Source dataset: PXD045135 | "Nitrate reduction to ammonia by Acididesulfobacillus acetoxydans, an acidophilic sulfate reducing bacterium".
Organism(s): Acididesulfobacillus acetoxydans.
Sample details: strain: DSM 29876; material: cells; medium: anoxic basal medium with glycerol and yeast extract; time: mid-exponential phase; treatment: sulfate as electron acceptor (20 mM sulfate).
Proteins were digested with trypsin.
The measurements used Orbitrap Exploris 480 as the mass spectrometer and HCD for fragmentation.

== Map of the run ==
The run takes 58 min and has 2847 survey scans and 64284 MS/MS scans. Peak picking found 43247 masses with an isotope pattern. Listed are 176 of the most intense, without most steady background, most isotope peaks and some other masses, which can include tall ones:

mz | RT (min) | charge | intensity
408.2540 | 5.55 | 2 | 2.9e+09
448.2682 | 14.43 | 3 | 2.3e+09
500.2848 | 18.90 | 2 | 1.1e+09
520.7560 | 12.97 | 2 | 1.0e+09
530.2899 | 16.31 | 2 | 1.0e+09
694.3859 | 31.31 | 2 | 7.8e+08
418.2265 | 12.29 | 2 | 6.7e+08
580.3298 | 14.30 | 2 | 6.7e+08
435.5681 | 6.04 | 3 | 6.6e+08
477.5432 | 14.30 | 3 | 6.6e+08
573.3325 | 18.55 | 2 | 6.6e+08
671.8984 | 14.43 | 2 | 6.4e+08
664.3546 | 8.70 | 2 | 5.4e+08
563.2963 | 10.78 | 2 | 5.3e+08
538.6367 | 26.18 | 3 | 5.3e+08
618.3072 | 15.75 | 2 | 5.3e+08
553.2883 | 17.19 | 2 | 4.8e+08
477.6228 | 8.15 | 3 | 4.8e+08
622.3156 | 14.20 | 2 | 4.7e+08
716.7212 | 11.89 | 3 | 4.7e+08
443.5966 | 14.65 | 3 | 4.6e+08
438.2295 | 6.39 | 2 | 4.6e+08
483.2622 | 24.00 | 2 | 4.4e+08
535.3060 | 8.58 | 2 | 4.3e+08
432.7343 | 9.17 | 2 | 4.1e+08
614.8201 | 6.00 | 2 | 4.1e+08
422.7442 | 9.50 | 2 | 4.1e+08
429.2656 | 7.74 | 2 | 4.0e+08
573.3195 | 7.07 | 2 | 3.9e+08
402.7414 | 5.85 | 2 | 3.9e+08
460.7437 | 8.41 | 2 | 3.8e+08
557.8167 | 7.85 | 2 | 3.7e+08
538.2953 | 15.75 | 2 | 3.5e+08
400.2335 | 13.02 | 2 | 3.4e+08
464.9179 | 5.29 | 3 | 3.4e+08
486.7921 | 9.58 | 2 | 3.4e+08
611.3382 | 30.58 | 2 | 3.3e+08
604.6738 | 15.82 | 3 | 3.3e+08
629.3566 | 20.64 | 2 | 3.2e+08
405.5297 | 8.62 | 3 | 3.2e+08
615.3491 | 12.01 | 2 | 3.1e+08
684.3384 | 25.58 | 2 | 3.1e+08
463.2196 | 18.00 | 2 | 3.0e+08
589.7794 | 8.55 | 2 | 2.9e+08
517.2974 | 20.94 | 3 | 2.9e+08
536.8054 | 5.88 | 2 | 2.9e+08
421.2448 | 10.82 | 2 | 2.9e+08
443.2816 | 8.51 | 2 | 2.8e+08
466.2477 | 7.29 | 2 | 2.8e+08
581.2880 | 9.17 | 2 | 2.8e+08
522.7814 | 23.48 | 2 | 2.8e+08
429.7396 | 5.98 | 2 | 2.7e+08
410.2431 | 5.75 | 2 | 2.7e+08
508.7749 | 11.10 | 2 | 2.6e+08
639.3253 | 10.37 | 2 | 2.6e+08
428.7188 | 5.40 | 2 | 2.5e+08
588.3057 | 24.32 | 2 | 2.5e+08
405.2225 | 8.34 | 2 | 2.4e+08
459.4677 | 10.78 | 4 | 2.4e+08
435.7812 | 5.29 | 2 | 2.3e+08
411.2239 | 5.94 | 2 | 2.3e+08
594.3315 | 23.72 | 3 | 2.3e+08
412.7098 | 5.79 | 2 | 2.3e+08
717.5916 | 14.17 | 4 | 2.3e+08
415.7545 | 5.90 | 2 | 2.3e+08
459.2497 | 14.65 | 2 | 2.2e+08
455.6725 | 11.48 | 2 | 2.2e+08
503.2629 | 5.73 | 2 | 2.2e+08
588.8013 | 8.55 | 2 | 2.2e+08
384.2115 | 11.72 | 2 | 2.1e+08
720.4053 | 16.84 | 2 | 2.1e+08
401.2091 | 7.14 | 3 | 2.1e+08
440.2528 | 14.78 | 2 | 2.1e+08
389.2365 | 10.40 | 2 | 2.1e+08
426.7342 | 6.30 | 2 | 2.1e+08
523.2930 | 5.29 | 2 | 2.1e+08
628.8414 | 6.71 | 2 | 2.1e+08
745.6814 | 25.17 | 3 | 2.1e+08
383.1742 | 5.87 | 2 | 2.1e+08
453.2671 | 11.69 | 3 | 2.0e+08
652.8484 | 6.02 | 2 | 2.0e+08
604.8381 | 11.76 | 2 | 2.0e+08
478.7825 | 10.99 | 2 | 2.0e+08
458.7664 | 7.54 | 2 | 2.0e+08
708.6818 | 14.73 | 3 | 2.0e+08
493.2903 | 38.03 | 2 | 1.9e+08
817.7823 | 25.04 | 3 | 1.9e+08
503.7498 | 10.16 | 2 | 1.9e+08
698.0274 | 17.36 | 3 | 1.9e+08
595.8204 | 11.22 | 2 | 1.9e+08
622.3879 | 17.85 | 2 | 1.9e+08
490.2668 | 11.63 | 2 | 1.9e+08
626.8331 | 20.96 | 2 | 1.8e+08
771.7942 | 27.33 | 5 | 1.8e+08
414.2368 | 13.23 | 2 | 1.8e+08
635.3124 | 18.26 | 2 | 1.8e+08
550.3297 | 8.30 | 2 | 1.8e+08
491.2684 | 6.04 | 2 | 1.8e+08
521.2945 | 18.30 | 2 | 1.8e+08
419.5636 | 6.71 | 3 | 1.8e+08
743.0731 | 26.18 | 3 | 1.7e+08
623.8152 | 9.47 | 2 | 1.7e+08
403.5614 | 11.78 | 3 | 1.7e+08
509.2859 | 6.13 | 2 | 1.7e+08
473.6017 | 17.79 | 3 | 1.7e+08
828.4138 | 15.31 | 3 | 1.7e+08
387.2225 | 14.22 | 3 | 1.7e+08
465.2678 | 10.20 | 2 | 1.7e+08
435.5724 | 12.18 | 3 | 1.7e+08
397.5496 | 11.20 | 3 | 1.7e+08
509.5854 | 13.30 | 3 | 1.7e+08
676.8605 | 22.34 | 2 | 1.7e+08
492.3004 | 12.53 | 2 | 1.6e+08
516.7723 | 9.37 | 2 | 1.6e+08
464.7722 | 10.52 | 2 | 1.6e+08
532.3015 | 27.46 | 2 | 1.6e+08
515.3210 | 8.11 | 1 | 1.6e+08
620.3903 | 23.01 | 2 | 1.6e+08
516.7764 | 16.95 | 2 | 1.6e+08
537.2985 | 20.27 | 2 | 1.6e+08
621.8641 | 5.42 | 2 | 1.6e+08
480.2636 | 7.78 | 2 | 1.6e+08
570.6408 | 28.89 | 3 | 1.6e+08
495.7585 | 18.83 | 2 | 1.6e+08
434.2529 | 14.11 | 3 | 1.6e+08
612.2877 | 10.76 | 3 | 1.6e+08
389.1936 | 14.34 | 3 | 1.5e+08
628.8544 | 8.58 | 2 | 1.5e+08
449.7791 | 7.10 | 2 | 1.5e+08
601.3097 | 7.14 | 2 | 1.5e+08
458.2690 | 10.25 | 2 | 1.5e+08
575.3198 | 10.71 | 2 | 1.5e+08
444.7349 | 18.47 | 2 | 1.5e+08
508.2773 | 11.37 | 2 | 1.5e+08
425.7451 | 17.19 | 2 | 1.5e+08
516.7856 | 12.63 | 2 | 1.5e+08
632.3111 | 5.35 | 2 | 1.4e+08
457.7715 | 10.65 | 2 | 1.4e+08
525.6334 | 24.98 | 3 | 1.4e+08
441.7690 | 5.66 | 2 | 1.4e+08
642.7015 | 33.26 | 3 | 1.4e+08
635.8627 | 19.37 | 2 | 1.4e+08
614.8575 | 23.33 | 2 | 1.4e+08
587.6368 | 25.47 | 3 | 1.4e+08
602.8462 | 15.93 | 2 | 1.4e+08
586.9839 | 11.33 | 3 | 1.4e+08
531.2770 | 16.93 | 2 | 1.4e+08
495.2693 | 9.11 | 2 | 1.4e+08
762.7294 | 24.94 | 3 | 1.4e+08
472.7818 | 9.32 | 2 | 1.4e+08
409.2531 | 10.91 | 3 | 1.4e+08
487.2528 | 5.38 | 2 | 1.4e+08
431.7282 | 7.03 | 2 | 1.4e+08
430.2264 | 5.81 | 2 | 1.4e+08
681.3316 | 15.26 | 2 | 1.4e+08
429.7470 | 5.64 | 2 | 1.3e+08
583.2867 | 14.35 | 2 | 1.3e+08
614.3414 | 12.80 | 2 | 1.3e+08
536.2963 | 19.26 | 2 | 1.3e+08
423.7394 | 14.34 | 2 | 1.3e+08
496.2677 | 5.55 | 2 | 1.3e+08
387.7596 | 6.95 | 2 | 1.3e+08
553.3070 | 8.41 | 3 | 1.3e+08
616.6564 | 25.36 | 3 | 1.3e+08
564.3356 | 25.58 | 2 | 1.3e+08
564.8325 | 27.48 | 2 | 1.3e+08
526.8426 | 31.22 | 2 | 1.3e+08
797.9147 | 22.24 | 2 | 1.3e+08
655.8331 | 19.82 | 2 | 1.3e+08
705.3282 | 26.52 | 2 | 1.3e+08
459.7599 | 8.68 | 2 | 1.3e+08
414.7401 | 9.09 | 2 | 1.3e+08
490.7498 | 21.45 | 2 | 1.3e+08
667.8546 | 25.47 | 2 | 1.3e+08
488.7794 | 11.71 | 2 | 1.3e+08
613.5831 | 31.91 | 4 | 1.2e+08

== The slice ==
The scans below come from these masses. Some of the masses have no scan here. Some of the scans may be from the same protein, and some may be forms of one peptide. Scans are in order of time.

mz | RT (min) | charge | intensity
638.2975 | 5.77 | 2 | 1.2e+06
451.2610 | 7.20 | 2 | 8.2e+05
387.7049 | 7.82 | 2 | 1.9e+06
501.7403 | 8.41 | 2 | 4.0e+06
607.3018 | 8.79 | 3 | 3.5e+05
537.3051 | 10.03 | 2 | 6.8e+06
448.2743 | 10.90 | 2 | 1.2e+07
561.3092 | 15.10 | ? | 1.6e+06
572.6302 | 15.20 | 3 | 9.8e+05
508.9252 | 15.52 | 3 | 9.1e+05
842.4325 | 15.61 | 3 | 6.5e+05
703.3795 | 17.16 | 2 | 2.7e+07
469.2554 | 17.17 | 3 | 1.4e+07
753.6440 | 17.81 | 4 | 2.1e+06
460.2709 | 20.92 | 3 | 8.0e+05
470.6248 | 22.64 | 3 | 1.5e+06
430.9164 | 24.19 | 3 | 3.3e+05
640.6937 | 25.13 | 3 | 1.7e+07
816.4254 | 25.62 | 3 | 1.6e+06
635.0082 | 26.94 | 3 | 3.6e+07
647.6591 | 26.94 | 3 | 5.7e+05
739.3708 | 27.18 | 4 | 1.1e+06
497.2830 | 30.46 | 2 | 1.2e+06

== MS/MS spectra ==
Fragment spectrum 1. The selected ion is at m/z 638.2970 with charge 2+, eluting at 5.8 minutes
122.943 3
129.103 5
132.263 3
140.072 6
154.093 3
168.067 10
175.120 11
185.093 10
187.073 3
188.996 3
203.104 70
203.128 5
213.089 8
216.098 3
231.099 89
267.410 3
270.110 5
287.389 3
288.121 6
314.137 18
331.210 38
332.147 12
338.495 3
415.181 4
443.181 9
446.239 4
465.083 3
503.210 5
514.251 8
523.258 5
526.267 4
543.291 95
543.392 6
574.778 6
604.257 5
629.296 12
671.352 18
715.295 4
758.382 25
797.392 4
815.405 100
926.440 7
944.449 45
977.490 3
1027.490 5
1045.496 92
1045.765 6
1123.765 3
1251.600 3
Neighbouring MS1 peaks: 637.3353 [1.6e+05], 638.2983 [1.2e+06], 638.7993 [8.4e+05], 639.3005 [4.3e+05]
Candidates:
1. TETEGSQPDGVR (99%)
What each peak is:
y1	175.120
int(EG)	187.073
a2	203.104
b2-H2O	213.089
int(SQ)	216.098
b2	231.099
int(PDG)	270.110
int(TEG)	288.121
b3-H2O	314.137
y3	331.210
b3	332.147
b4-H2O	443.181
y4	446.239
y10-H2O^2	514.251
y5-NH3	526.267
y5	543.291
precursor-H2O^2	629.296
y6	671.352
b7-H2O	715.295
y7	758.382
y8-H2O	797.392
y8	815.405
y9-H2O	926.440
y9	944.449
y10-H2O	1027.490
y10	1045.496

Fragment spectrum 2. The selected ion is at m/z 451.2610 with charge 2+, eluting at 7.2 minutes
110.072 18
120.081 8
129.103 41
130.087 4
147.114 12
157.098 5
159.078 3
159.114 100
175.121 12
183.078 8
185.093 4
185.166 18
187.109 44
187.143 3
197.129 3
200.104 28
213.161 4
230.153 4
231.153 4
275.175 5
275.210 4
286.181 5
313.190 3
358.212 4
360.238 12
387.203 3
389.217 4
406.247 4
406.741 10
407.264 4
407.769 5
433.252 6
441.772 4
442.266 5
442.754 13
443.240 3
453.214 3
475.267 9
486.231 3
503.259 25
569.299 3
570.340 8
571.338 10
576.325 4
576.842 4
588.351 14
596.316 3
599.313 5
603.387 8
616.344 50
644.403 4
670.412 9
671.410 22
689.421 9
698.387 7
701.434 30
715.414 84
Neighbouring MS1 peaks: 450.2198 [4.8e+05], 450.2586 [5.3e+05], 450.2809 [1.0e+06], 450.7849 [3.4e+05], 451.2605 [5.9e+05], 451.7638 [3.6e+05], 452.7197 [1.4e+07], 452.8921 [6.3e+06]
Candidates:
1. SVVLNNGAK (99%)
What each peak is:
y1-H2O	129.103
y1-NH3	130.087
y1	147.114
a2	159.114
int(VL-CO)	185.166
b2	187.109
int(VL)	213.161
y3	275.175
b3	286.181
y7^2	358.212
y4	389.217
precursor-NH3^2	442.754
y5-NH3	486.231
y5	503.259
y6-NH3	599.313
y6	616.344
y7-NH3	698.387
y7	715.414

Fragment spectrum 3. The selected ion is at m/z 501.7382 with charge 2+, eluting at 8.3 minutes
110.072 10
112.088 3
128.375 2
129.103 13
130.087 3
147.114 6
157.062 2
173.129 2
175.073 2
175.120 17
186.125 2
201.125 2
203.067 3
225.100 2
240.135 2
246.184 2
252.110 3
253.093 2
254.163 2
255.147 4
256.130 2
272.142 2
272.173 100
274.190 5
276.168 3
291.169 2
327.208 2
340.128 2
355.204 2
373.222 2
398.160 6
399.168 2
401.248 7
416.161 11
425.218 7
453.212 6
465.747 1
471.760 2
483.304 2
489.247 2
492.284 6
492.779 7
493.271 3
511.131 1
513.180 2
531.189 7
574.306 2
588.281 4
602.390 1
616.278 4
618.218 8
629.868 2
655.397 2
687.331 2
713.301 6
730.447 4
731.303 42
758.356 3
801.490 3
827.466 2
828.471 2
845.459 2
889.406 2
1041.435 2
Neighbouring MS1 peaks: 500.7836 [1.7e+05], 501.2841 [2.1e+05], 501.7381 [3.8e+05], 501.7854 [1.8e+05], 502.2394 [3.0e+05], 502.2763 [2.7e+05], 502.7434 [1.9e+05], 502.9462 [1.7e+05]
Candidates:
1. LSDHYDPR (98%)
What each peak is:
immonium H	110.072
immonium R-NH3	112.088
a2	173.129
int(SD-CO)	175.073
y1	175.120
b2	201.125
int(SD)	203.067
int(DH-CO)	225.100
int(DH)	253.093
y2-H2O	254.163
y2-NH3	255.147
y2	272.173
int(SDH)	340.128
int(DHY)	416.161
a4	425.218
b4	453.212
int(DHYD)	531.189
a5	588.281
b5	616.278
y5	687.331
b6-H2O	713.301
b6	731.303

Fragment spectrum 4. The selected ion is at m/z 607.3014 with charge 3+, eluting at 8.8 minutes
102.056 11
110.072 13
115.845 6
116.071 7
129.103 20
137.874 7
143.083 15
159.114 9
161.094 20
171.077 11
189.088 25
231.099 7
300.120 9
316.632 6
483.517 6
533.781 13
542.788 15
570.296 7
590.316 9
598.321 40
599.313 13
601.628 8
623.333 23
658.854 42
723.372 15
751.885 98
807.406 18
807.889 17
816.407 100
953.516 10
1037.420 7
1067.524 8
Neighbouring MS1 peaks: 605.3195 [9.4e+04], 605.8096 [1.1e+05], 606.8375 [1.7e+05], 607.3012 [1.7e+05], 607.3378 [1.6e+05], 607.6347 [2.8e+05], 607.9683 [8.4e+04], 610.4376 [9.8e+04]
Candidates:
1. STEGEASVREEAAAREK (90%)
What each peak is:
immonium E	102.056
y1-H2O	129.103
int(AA)	143.083
a2	161.094
b2-H2O	171.077
b2	189.088
int(TE)	231.099
b3-H2O	300.120
precursor-NH3^3	601.628
y11^2	623.333
y12^2	658.854
y13^2	723.372
y14^2	751.885
y15-H2O^2	807.406
y15-NH3^2	807.889
y15^2	816.407

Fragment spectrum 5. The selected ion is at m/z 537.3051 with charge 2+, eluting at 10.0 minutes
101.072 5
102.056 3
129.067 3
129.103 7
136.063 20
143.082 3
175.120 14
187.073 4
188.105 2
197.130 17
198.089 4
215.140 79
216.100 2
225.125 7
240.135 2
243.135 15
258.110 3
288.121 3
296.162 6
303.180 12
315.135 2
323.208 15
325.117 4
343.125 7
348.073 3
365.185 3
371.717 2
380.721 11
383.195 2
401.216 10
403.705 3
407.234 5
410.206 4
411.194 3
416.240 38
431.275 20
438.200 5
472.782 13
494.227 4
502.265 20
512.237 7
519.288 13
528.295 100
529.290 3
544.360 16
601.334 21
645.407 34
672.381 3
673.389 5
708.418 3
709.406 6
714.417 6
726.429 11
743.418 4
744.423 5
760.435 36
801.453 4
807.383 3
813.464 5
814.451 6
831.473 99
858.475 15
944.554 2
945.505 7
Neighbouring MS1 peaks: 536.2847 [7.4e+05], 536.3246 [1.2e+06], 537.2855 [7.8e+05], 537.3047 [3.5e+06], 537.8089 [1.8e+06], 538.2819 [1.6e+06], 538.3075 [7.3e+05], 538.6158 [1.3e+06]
Candidates:
1. EIADTLKQR (99%)
What each peak is:
immonium Q	101.072
a1	102.056
y1	175.120
int(AD)	187.073
a2	215.140
b2-H2O	225.125
b2	243.135
int(ADT)	288.121
b3-H2O	296.162
y2	303.180
y5^2	323.208
y6-H2O^2	371.717
y6^2	380.721
y7-H2O^2	407.234
b4-H2O	411.194
y7^2	416.240
y3	431.275
y8^2	472.782
b5-H2O	512.237
precursor-H2O^2	528.295
y4	544.360
y5	645.407
y6	760.435
y7-H2O	813.464
y7-NH3	814.451
y7	831.473
y8	944.554
Likely co-fragmented peptide: QSGSLVTPER (2+), giving b2 216.100, y3 401.216, y4 502.265, y5 601.334, y6 714.417, y7 801.453, y8 858.475, y9 945.505

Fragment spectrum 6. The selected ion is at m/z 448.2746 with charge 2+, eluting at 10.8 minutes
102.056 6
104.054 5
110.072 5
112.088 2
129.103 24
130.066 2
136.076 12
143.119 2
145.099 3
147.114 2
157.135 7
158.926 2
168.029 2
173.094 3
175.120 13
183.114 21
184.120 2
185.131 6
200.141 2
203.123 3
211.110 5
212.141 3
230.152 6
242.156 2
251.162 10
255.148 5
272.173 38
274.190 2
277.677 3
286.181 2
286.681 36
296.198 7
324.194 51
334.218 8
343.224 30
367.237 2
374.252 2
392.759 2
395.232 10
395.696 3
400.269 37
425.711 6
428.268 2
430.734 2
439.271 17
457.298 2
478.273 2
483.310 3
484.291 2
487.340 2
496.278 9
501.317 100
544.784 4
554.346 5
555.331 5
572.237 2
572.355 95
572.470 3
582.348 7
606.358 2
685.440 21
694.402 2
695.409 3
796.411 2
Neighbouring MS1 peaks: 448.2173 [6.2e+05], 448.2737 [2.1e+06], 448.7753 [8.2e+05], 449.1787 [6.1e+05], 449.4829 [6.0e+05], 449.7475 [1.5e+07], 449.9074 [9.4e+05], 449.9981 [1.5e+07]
Candidates:
1. (-17.03)-QVLATKPR (99%)
What each peak is:
immonium R-NH3	112.088
int(AT-CO)	145.099
int(LA-CO)	157.135
int(AT)	173.094
y1	175.120
a2	183.114
int(LA)	185.131
b2	211.110
int(TK-H2O)	212.141
int(TK)	230.152
y4-H2O^2	242.156
y4^2	251.162
y2-NH3	255.148
y2	272.173
y5-H2O^2	277.677
y5^2	286.681
a3	296.198
b3	324.194
y6-H2O^2	334.218
y6^2	343.224
a4	367.237
y7^2	392.759
b4	395.232
y3	400.269
precursor-H2O^2	439.271
b5-H2O	478.273
y4-H2O	483.310
y4-NH3	484.291
b5	496.278
y4	501.317
y5-H2O	554.346
y5-NH3	555.331
y5	572.355
b6-H2O	606.358
y6	685.440

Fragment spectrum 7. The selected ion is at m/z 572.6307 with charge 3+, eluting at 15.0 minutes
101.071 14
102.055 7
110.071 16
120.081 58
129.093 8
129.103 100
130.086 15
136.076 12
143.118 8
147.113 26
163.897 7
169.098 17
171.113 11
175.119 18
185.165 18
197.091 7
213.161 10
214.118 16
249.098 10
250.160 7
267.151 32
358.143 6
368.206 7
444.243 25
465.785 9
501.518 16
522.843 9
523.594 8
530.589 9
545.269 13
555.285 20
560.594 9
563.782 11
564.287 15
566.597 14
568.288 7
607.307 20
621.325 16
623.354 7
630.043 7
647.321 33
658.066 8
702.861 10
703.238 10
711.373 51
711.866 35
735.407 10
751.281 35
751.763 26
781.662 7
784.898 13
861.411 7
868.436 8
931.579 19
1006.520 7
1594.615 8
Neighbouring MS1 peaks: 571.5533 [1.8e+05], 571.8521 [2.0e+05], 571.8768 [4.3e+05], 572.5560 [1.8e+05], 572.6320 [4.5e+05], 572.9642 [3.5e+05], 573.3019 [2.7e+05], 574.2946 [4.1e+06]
Candidates:
1. FFKSAEEAAKYPAEK (99%)
What each peak is:
immonium E	102.055
immonium F	120.081
y1-H2O	129.103
y1-NH3	130.086
immonium Y	136.076
y1	147.113
int(PA)	169.098
a2	267.151
y6^2	368.206
y4	444.243
b10^2	555.285
b5-NH3	564.287
y10^2	568.288
y5	607.307
y12^2	647.321
y13-NH3^2	702.861
y13^2	711.373
b13-H2O^2	711.866
y6	735.407
y14^2	784.898
y9	1006.520

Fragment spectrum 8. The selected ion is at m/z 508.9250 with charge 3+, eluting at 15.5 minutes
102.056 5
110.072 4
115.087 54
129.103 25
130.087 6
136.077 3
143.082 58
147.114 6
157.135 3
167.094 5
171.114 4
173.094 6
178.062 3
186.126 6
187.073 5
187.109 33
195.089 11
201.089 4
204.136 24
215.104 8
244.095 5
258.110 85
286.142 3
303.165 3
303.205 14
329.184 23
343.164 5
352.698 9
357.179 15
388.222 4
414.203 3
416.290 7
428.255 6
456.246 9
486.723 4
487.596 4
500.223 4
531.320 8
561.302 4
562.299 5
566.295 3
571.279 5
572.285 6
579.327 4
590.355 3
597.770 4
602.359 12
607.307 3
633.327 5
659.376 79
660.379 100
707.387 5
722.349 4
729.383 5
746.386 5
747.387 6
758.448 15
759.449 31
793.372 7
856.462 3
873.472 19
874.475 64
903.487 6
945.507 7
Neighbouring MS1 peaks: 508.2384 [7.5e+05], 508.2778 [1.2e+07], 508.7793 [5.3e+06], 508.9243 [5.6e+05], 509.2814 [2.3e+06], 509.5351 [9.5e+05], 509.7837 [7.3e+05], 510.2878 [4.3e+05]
Candidates:
1. GHFKYVADM(+15.99)ELAK (90%)
What each peak is:
immonium E	102.056
immonium H	110.072
y1-H2O	129.103
y1-NH3	130.087
immonium Y	136.077
y1	147.114
a2	167.094
b2	195.089
precursor-CH4SO^3	487.596
b10^2	597.770
y5	607.307
b5	633.327
y6	722.349
y7-CH4SO	729.383
y7	793.372
Likely co-fragmented peptide: AADVGADLVGK (2+), giving b2 143.082, y2 204.136, b3 258.110, y3 303.205, b4 357.179, b5 414.203, y4 416.290, y5 531.320, y6 602.359, y7 659.376, y8 758.448, y9 873.472

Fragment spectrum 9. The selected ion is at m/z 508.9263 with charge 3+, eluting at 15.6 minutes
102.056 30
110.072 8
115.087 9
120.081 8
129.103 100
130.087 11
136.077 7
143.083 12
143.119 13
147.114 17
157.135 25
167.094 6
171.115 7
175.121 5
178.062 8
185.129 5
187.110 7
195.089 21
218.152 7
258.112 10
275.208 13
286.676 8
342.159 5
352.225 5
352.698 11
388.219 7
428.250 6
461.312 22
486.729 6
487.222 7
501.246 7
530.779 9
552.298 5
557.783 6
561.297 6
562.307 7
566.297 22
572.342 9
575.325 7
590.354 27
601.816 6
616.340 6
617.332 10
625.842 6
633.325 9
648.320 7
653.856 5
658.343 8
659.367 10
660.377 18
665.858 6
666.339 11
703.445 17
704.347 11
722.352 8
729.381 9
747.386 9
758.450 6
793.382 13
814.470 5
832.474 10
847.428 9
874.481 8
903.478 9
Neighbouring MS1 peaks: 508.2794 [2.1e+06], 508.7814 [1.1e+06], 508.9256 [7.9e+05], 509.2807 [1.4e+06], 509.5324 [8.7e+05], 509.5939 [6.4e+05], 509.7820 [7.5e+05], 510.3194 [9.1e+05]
The same precursor as scan 8 and at about the same time. The peaks in common include scan 8's b2, b5, y1 and y7.
Candidates:
1. GHFKYVADM(+15.99)ELAK (99%)
What each peak is:
immonium E	102.056
immonium H	110.072
immonium F	120.081
y1-H2O	129.103
y1-NH3	130.087
immonium Y	136.077
y1	147.114
a2	167.094
b2	195.089
y2	218.152
b3	342.159
b5	633.325
y6-CH4SO	658.343
y7-CH4SO	729.381
y7	793.382
Likely co-fragmented peptide: ALKDFEGKGNAAELESVKK (4+), giving b2 185.129, y2 275.208, b4 428.250, y4 461.312, b5 575.325, y5 590.354, y6 703.445

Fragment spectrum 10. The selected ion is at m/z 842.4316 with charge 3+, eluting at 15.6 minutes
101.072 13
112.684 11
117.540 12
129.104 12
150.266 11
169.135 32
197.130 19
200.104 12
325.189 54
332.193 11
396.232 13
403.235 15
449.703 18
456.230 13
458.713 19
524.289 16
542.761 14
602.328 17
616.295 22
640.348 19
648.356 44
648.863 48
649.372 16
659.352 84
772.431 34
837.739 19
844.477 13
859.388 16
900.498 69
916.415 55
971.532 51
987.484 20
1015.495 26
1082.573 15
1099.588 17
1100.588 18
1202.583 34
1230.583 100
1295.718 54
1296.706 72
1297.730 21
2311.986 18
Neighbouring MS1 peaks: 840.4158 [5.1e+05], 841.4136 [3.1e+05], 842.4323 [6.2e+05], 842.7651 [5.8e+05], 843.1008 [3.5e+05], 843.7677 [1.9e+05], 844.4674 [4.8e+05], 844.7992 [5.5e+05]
Candidates:
1. GARGETDTAGVSGAPVQAGAIGAQAQGK (90%)
What each peak is:
a2	101.072
y1-H2O	129.104
int(PV-CO)	169.135
int(PV)	197.130
int(QA)	200.104
int(PVQ)	325.189
y3	332.193
y4	403.235
b10-H2O^2	449.703
b10^2	458.713
int(PVQAGA)	524.289
b12-H2O^2	542.761
y6	602.328
y14^2	648.356
y14^2 13C	648.863
y7	659.352
y8	772.431
b9	859.388
y10	900.498
b10	916.415
y11	971.532
a11	987.484
b11	1015.495
y12-NH3	1082.573
y12	1099.588
y12 13C	1100.588
a14	1202.583
b14	1230.583
y14	1295.718

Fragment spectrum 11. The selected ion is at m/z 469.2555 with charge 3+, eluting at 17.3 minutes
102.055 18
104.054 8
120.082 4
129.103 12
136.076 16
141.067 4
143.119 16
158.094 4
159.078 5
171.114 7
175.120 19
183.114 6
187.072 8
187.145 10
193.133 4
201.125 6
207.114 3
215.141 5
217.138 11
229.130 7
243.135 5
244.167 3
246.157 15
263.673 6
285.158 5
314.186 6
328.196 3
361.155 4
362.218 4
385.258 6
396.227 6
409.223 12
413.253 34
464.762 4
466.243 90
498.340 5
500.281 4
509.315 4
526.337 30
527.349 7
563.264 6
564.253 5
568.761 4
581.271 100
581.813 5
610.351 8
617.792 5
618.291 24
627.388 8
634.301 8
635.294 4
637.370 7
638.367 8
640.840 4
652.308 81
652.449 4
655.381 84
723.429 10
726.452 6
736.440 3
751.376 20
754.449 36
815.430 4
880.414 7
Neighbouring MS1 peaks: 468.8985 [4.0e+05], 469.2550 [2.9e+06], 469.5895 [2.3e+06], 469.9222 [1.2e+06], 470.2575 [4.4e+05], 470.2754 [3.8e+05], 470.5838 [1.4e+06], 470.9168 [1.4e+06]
Candidates:
1. KGQVLEVADGYAR (99%)
What each peak is:
immonium E	102.055
immonium Y	136.076
int(VA-CO)	143.119
y1-NH3	158.094
int(AD-CO)	159.078
int(VA)	171.114
y1	175.120
int(AD)	187.072
int(LE-CO)	215.141
y2-NH3	229.130
int(LE)	243.135
y2	246.157
b5^2	263.673
int(GQV)	285.158
b3	314.186
b6^2	328.196
a4	385.258
b4-NH3	396.227
y3	409.223
b4	413.253
y4	466.243
a5	498.340
b5-NH3	509.315
b5	526.337
y5-H2O	563.264
y5	581.271
a6	627.388
y6-H2O	634.301
b6-H2O	637.370
y6	652.308
b6	655.381
a7	726.452
b7-H2O	736.440
y7	751.376
b7	754.449
y8	880.414

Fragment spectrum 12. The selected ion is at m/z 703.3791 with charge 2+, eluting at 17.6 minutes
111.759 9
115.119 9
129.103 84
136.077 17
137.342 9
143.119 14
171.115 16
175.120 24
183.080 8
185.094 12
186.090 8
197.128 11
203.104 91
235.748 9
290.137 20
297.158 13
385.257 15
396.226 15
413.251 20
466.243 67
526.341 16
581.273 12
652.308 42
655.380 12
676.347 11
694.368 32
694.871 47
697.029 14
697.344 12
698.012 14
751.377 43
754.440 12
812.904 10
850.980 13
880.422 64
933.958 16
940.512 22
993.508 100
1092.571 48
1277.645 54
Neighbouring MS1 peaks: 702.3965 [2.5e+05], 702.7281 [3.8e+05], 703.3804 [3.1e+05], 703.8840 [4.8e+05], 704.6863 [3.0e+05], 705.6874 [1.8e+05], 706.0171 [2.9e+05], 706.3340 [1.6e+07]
Same neutral mass as scan 11, at another charge and at about the same time. The peaks in common include scan 11's b6, b7, y1, y4, y5, y6, y7 and y8.
Candidates:
1. KGQVLEVADGYAR (99%)
What each peak is:
immonium Y	136.077
int(VA-CO)	143.119
int(VA)	171.115
y1	175.120
b3-NH3	297.158
a4	385.257
b4-NH3	396.226
b4	413.251
y4	466.243
b5	526.341
y5	581.273
y6	652.308
b6	655.380
precursor-H2O^2	694.368
precursor-NH3^2	694.871
y7	751.377
b7	754.440
y8	880.422
b9	940.512
y9	993.508
y10	1092.571
y12	1277.645

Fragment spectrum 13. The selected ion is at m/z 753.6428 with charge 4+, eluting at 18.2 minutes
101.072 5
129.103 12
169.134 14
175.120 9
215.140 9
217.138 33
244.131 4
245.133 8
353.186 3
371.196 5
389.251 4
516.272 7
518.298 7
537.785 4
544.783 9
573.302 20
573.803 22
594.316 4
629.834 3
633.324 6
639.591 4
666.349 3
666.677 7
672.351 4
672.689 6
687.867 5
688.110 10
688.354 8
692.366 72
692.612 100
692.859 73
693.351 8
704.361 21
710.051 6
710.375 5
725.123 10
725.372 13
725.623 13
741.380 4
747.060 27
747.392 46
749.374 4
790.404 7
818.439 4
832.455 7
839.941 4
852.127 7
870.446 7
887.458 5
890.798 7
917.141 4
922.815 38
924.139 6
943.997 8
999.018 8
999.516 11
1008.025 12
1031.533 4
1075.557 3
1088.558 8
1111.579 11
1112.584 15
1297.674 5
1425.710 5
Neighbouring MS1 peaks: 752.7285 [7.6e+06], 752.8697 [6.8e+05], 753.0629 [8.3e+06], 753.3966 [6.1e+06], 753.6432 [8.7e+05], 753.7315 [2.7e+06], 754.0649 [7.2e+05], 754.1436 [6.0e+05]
Candidates:
1. GARGETDTAGVSGAPVQAGAIGAQAQGKATGTR (60%)
What each peak is:
a2	101.072
y1	175.120
y5-H2O^2	244.131
y11^2	544.783
y12^2	573.302
y12^2 13C	573.803
y13^2	629.834
y22^3	666.349
y22^3 13C	666.677
precursor-NH3^4	749.374
y8	818.439
y29^3	890.798
y22^2	999.018
y10-H2O	999.516
y11	1088.558
y25^2	1112.584

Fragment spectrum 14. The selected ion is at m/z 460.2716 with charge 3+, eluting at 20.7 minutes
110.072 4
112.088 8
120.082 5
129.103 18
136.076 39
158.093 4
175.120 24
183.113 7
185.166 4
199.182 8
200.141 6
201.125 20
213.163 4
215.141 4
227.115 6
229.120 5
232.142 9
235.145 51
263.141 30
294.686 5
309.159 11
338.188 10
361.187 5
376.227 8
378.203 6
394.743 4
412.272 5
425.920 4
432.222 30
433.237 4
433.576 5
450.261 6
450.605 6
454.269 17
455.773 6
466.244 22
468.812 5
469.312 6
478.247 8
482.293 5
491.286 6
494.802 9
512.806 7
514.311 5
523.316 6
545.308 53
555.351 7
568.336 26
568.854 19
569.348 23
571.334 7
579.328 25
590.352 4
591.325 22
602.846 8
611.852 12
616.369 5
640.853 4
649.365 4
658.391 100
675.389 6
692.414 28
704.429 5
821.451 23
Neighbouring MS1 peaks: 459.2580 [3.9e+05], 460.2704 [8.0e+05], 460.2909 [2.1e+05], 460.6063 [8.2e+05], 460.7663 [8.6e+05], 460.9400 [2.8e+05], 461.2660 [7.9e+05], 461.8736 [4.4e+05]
Candidates:
1. SRFSILSSAVRR (99%)
What each peak is:
immonium R-NH3	112.088
immonium F	120.082
y1-NH3	158.093
y1	175.120
b2-NH3	227.115
y5^2	294.686
y7^2	394.743
precursor-H2O^3	454.269
b4	478.247
y9^2	494.802
y10^2	568.336
y5-NH3	571.334
b5	591.325
b11^2	602.846
y6	675.389
Likely co-fragmented peptide: VYLLAEGR (2+), giving y2 232.142, b2 263.141, y3 361.187, b3 376.227, y4 432.222, y5 545.308, y6 658.391

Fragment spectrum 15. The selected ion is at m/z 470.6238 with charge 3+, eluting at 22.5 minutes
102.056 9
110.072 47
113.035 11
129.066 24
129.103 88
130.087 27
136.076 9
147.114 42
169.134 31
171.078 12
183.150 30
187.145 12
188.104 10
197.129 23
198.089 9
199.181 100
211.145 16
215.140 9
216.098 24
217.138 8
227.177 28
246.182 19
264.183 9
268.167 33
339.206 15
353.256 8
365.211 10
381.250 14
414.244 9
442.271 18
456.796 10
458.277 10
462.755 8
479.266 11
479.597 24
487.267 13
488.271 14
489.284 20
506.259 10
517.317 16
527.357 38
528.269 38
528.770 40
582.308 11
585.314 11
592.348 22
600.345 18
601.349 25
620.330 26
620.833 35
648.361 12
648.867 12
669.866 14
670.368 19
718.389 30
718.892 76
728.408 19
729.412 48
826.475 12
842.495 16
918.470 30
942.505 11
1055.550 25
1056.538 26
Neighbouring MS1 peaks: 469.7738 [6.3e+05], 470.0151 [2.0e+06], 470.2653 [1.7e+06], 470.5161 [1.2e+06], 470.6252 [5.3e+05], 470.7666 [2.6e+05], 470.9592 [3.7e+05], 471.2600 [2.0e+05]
Candidates:
1. LLKLDYHPVAIK (90%)
What each peak is:
immonium H	110.072
y1-H2O	129.103
y1-NH3	130.087
immonium Y	136.076
y1	147.114
b3-H2O^2	169.134
a2	199.181
b2	227.177
y5^2	264.183
int(PVA)	268.167
b6-NH3^2	365.211
int(PVAI)	381.250
y7^2	414.244
y8-H2O^2	462.755
y5	527.357
y10^2	592.348
y8	942.505

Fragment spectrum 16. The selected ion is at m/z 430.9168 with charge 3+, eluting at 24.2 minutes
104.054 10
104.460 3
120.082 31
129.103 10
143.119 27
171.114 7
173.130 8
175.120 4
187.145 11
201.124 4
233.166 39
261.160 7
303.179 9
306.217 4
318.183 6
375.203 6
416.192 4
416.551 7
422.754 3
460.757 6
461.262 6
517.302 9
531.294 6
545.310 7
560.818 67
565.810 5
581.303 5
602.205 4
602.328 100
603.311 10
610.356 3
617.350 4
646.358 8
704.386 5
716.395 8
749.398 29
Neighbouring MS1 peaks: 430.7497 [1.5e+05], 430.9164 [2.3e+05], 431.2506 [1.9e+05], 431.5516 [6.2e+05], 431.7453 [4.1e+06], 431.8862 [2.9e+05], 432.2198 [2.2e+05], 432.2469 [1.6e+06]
Candidates:
1. AVSLAQYLNRR (99%)
What each peak is:
a2	143.119
b2	171.114
y1	175.120
y7^2	460.757
y7^2 13C	461.262
y8^2	517.302
y9^2	560.818
y10^2	610.356
y5-NH3	704.386
Likely co-fragmented peptide: LFGIEGRA (2+), giving b2 261.160, y3 303.179, b3 318.183, y5 545.310, y6 602.328, y7 749.398

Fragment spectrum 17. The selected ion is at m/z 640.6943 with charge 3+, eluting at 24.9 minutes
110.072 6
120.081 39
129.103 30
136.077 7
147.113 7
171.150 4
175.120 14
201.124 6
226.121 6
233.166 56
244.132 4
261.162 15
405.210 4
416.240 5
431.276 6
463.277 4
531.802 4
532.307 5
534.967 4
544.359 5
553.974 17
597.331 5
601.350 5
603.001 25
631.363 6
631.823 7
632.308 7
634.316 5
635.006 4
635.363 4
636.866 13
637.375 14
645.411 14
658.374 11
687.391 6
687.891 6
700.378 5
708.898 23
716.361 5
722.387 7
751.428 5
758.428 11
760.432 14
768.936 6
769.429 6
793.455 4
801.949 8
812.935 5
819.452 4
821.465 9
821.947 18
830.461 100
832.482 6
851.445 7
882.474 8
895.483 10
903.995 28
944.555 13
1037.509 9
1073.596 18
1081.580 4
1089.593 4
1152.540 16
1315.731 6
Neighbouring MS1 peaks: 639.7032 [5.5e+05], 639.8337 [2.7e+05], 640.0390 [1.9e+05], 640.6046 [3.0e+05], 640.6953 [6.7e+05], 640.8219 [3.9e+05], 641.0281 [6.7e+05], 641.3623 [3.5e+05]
Against scan 5, the neutral mass is about 846.47 Da heavier. Shared peaks include that scan's y1, y3, y4, y5, y6, y7^2 and y8. Shifted by that mass: scan 5's b2 to 1089.593 (b10 here).
Candidates:
1. LFGSVTNKEIADTLKQR (99%)
What each peak is:
immonium F	120.081
y1	175.120
int(VT)	201.124
int(GSV-H2O)	226.121
a2	233.166
int(GSV)	244.132
b2	261.162
b4	405.210
y7^2	416.240
y3	431.276
y14^3	534.967
y4	544.359
y15^3	553.974
y10^2	601.350
y16^3	603.001
y5	645.411
y11^2	658.374
y12-NH3^2	700.378
y12^2	708.898
y13^2	758.428
y6	760.432
y14^2	801.949
y15-H2O^2	821.465
y15-NH3^2	821.947
y15^2	830.461
y16-NH3^2	895.483
y16^2	903.995
y8	944.555
y9	1073.596
b10	1089.593
y11	1315.731

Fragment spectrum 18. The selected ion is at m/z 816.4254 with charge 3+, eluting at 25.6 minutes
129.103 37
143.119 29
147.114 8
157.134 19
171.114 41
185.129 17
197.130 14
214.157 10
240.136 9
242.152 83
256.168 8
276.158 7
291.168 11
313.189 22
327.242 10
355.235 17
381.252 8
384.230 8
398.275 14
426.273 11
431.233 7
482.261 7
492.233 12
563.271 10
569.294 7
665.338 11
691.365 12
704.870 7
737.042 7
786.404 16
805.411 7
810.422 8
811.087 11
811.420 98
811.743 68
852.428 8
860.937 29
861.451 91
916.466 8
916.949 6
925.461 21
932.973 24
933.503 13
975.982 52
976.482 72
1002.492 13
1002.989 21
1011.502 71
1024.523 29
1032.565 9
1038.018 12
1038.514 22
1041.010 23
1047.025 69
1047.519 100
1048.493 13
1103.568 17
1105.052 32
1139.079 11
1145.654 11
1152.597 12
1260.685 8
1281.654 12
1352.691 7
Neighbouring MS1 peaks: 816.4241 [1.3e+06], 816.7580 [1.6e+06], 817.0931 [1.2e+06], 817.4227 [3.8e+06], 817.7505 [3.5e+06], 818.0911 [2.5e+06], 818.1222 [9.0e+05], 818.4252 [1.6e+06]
Candidates:
1. GLALAATESNMQDLVNKKASEEK (99%)
What each peak is:
y1-H2O	129.103
a2	143.119
y1	147.114
int(LA-CO)	157.134
b2	171.114
int(LA)	185.129
a3	214.157
b3	242.152
int(ALA)	256.168
y2	276.158
a4	327.242
b4	355.235
b5	426.273
y4	492.233
y5	563.271
y6	691.365
precursor-H2O^3	810.422
y15-NH3^2	852.428
y15^2	860.937
y8-NH3	916.466
y16-NH3^2	916.949
y16^2	925.461
y8	933.503
y17^2	975.982
y17^2 13C	976.482
y18-H2O^2	1002.492
y18-NH3^2	1002.989
y18^2	1011.502
y9	1032.565
y19-H2O^2	1038.018
y19-NH3^2	1038.514
y19^2	1047.025
y19^2 13C	1047.519
y20^2	1103.568
y21^2	1139.079
y10	1145.654
y11	1260.685
Likely co-fragmented peptide: QLKESPWASAAEKYPVGSMVSGK (3+), giving y3 291.168, y7 665.338, y9 861.451, y10 1024.523, y12 1281.654, y13 1352.691

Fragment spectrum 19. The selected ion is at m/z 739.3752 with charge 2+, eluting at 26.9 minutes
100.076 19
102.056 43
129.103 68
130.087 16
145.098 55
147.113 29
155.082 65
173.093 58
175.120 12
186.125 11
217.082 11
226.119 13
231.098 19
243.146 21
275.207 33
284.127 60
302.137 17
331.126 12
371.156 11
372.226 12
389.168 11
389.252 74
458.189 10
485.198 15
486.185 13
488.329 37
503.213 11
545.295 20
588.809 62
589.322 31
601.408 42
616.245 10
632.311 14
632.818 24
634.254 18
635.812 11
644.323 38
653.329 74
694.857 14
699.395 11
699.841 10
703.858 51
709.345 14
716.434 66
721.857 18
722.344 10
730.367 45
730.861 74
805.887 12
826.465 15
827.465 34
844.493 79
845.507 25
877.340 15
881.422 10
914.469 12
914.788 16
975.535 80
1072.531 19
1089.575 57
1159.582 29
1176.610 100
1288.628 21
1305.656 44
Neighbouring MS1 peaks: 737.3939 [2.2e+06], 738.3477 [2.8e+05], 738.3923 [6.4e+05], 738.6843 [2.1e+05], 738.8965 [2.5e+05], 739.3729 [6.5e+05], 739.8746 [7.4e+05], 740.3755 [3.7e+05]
Candidates:
1. ATESNMQDLVNKK (99%)
What each peak is:
immonium E	102.056
y1-H2O	129.103
y1-NH3	130.087
a2	145.098
y1	147.113
b2-H2O	155.082
b2	173.093
int(ES)	217.082
int(TE)	231.098
int(NK)	243.146
y2	275.207
b3-H2O	284.127
b3	302.137
int(ESN)	331.126
b4-H2O	371.156
y3-NH3	372.226
b4	389.168
y3	389.252
b5-H2O	485.198
b5-NH3	486.185
b5	503.213
y9^2	545.295
y10^2	588.809
y5	601.408
b6-H2O	616.245
b6	634.254
y11-H2O^2	644.323
y11^2	653.329
y12-H2O^2	694.857
y12^2	703.858
y6	716.434
precursor-H2O^2	730.367
precursor-NH3^2	730.861
y7-NH3	827.465
y7	844.493
b8	877.340
y8	975.535
y9	1089.575
y10-NH3	1159.582
y10	1176.610
y11-NH3	1288.628
y11	1305.656

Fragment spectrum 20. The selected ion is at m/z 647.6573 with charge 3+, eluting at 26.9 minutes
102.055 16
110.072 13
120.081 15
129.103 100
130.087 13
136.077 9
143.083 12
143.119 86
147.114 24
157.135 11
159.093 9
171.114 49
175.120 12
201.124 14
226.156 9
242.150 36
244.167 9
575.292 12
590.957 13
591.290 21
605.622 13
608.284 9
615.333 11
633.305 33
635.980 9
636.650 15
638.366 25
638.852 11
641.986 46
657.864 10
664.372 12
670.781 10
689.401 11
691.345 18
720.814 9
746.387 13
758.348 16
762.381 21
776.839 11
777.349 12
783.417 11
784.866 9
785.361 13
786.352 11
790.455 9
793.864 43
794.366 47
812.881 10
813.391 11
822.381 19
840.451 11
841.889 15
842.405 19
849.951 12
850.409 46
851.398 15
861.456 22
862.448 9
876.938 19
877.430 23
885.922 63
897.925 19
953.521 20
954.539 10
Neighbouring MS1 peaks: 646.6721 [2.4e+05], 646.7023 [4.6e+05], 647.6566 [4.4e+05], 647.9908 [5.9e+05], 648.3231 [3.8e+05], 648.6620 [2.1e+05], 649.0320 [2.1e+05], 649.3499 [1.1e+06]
Candidates:
1. GLALAATESNMQDLVNKK, carrying a calcium ion in place of two protons (+37.947 Da) at an undetermined site (40%)
What each peak is:
y1-H2O	129.103
y1-NH3	130.087
a2	143.119
y1	147.114
b2	171.114
b3	242.150
y16^3	590.957
y16^3 13C	591.290
precursor-NH3^3	641.986
y13^2	758.348
y14-H2O^2	784.866
y14-NH3^2	785.361
y14^2	793.864
y14^2 13C	794.366
y15-NH3^2	841.889
y15^2	850.409
y16^2	885.922
b17^2	897.925

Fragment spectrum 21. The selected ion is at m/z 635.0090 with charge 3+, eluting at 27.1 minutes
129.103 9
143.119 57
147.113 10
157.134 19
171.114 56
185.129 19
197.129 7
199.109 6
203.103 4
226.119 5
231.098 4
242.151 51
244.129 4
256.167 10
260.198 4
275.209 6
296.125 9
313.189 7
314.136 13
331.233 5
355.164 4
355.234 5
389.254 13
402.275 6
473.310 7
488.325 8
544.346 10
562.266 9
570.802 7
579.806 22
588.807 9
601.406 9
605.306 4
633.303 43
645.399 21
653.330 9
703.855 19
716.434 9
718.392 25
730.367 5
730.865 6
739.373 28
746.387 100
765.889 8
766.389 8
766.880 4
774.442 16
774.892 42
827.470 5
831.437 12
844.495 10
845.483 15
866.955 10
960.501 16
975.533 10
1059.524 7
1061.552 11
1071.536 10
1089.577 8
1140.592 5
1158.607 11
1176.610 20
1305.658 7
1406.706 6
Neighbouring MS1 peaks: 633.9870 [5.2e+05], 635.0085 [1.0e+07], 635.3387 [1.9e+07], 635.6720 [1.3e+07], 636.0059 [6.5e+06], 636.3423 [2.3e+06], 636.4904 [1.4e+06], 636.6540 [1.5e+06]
Against scan 19, this peptide measures about 425.27 Da heavier. Shared peaks include that scan's y7, y8, y9, y10, y10^2, y11, y11^2 and y12^2. Shifted by that mass: scan 19's b6 to 1059.524 (b11 here).
Candidates:
1. GLALAATESNMQDLVNKK (99%)
What each peak is:
y1-H2O	129.103
a2	143.119
y1	147.113
int(LA-CO)	157.134
b2	171.114
int(LA)	185.129
int(TE-CO)	203.103
int(AAT-H2O)	226.119
int(TE)	231.098
b3	242.151
int(AAT)	244.129
int(ALA)	256.167
y2	275.209
b4	355.234
y3	389.254
y4	488.325
y10-H2O^2	579.806
y10^2	588.807
y5	601.406
y11^2	653.330
y12^2	703.855
y6	716.434
y13-H2O^2	730.367
y13-NH3^2	730.865
y13^2	739.373
y14-H2O^2	765.889
y14-H2O^2 13C	766.389
y14^2	774.892
y7-NH3	827.470
y15^2	831.437
y7	844.495
y16^2	866.955
y8	975.533
b11	1059.524
y9	1089.577
y10-H2O	1158.607
y10	1176.610
y11	1305.658
y12	1406.706
Likely co-fragmented peptide: RFEEALPTDAETAAAALK (3+), giving y2 260.198, y3 331.233, y4 402.275, y5 473.310, y6 544.346, b4 562.266, b5 633.303, y7 645.399, b6 746.387, y8 774.442, y9 845.483, y10 960.501, y11 1061.552

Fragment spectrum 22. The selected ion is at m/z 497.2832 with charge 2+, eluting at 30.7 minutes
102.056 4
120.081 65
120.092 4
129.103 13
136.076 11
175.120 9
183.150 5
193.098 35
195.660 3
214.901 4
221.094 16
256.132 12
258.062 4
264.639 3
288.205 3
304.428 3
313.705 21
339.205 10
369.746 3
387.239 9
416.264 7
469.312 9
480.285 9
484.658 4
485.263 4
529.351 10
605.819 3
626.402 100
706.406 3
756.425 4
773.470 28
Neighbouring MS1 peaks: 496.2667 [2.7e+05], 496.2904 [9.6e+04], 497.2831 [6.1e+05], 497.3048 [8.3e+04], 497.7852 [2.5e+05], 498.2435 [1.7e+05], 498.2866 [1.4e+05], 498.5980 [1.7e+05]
Candidates:
1. GYFPLQLR (99%)
What each peak is:
immonium F	120.081
immonium Y	136.076
y1	175.120
a2	193.098
b2	221.094
y2	288.205
y5^2	313.705
int(PLQ)	339.205
y6^2	387.239
y3	416.264
y4	529.351
y5	626.402
y6	773.470

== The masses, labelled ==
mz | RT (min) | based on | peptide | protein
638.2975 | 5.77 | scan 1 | TETEGSQPDGVR | Uncharacterized protein (A0A8S0Y073)
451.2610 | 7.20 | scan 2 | SVVLNNGAK | Dipeptide epimerase (A0A8S0XYP6)
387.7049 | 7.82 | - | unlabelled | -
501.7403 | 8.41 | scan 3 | LSDHYDPR | Neutral zinc metallopeptidase (A0A8S0X6R1)
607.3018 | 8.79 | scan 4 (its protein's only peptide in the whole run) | STEGEASVREEAAAREK | Major facilitator super MFS 1 (A0A8S0WGS8) (rests on one peptide)
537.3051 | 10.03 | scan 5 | EIADTLKQR | rplI
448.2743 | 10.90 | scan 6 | (-17.03)-QVLATKPR | Uncharacterized ArCR, COG2043 (A0A8S0Y2D8)
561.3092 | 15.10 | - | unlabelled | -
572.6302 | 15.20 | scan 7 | FFKSAEEAAKYPAEK | Uncharacterized ArCR, COG2043 (A0A8S0Y2D8)
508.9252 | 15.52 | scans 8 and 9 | GHFKYVADM(+15.99)ELAK | Uncharacterized ArCR, COG2043 (A0A8S0Y2D8)
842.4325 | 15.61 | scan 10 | GARGETDTAGVSGAPVQAGAIGAQAQGK | Glycosyl transferase group 1 (A0A8S0Y1L7)
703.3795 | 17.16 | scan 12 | KGQVLEVADGYAR | rplI
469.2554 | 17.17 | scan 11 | KGQVLEVADGYAR | rplI
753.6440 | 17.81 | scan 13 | GARGETDTAGVSGAPVQAGAIGAQAQGKATGTR (uncertain) | Glycosyl transferase group 1 (A0A8S0Y1L7), if the peptide is right
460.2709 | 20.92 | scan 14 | SRFSILSSAVRR | DsrC-like domain protein (A0A8S0XDA4)
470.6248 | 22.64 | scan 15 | LLKLDYHPVAIK | Uncharacterized ArCR, COG2043 (A0A8S0Y2D8)
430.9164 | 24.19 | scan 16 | AVSLAQYLNRR | Dipeptide epimerase (A0A8S0XYP6)
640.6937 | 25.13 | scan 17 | LFGSVTNKEIADTLKQR | rplI
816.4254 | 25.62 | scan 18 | GLALAATESNMQDLVNKKASEEK | rplI
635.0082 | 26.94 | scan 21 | GLALAATESNMQDLVNKK | rplI
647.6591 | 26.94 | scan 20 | GLALAATESNMQDLVNKK, carrying a calcium ion in place of two protons (+37.947 Da) at an undetermined site (only a guess) | rplI, if the peptide is right
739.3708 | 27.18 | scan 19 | ATESNMQDLVNKK | rplI
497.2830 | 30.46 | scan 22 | GYFPLQLR | Neutral zinc metallopeptidase (A0A8S0X6R1)

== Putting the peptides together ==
- Scans 2 and 16: 2 peptides of Dipeptide epimerase (DEACI_1991, A0A8S0XYP6). These scans cover residues 95-103 and 119-129 of its 361 residues.
- Scans 3 and 22: 2 peptides of Neutral zinc metallopeptidase (DEACI_0831, A0A8S0X6R1). These scans cover residues 68-75 and 110-117 of its 230 residues.
- Scans 5, 11, 12, 17, 18, 19 and 21: 6 peptides of Large ribosomal subunit protein bL9 (rplI, A0A8S0Y1P9). These scans cover residues 15-27, 34-56 and 89-105 of its 148 residues. Scan 20 may belong here too.
- Scans 6, 7, 8, 9 and 15: 4 peptides of Uncharacterized ArCR, COG2043 (DEACI_1328, A0A8S0Y2D8). These scans cover residues 20-46 and 96-116 of its 261 residues.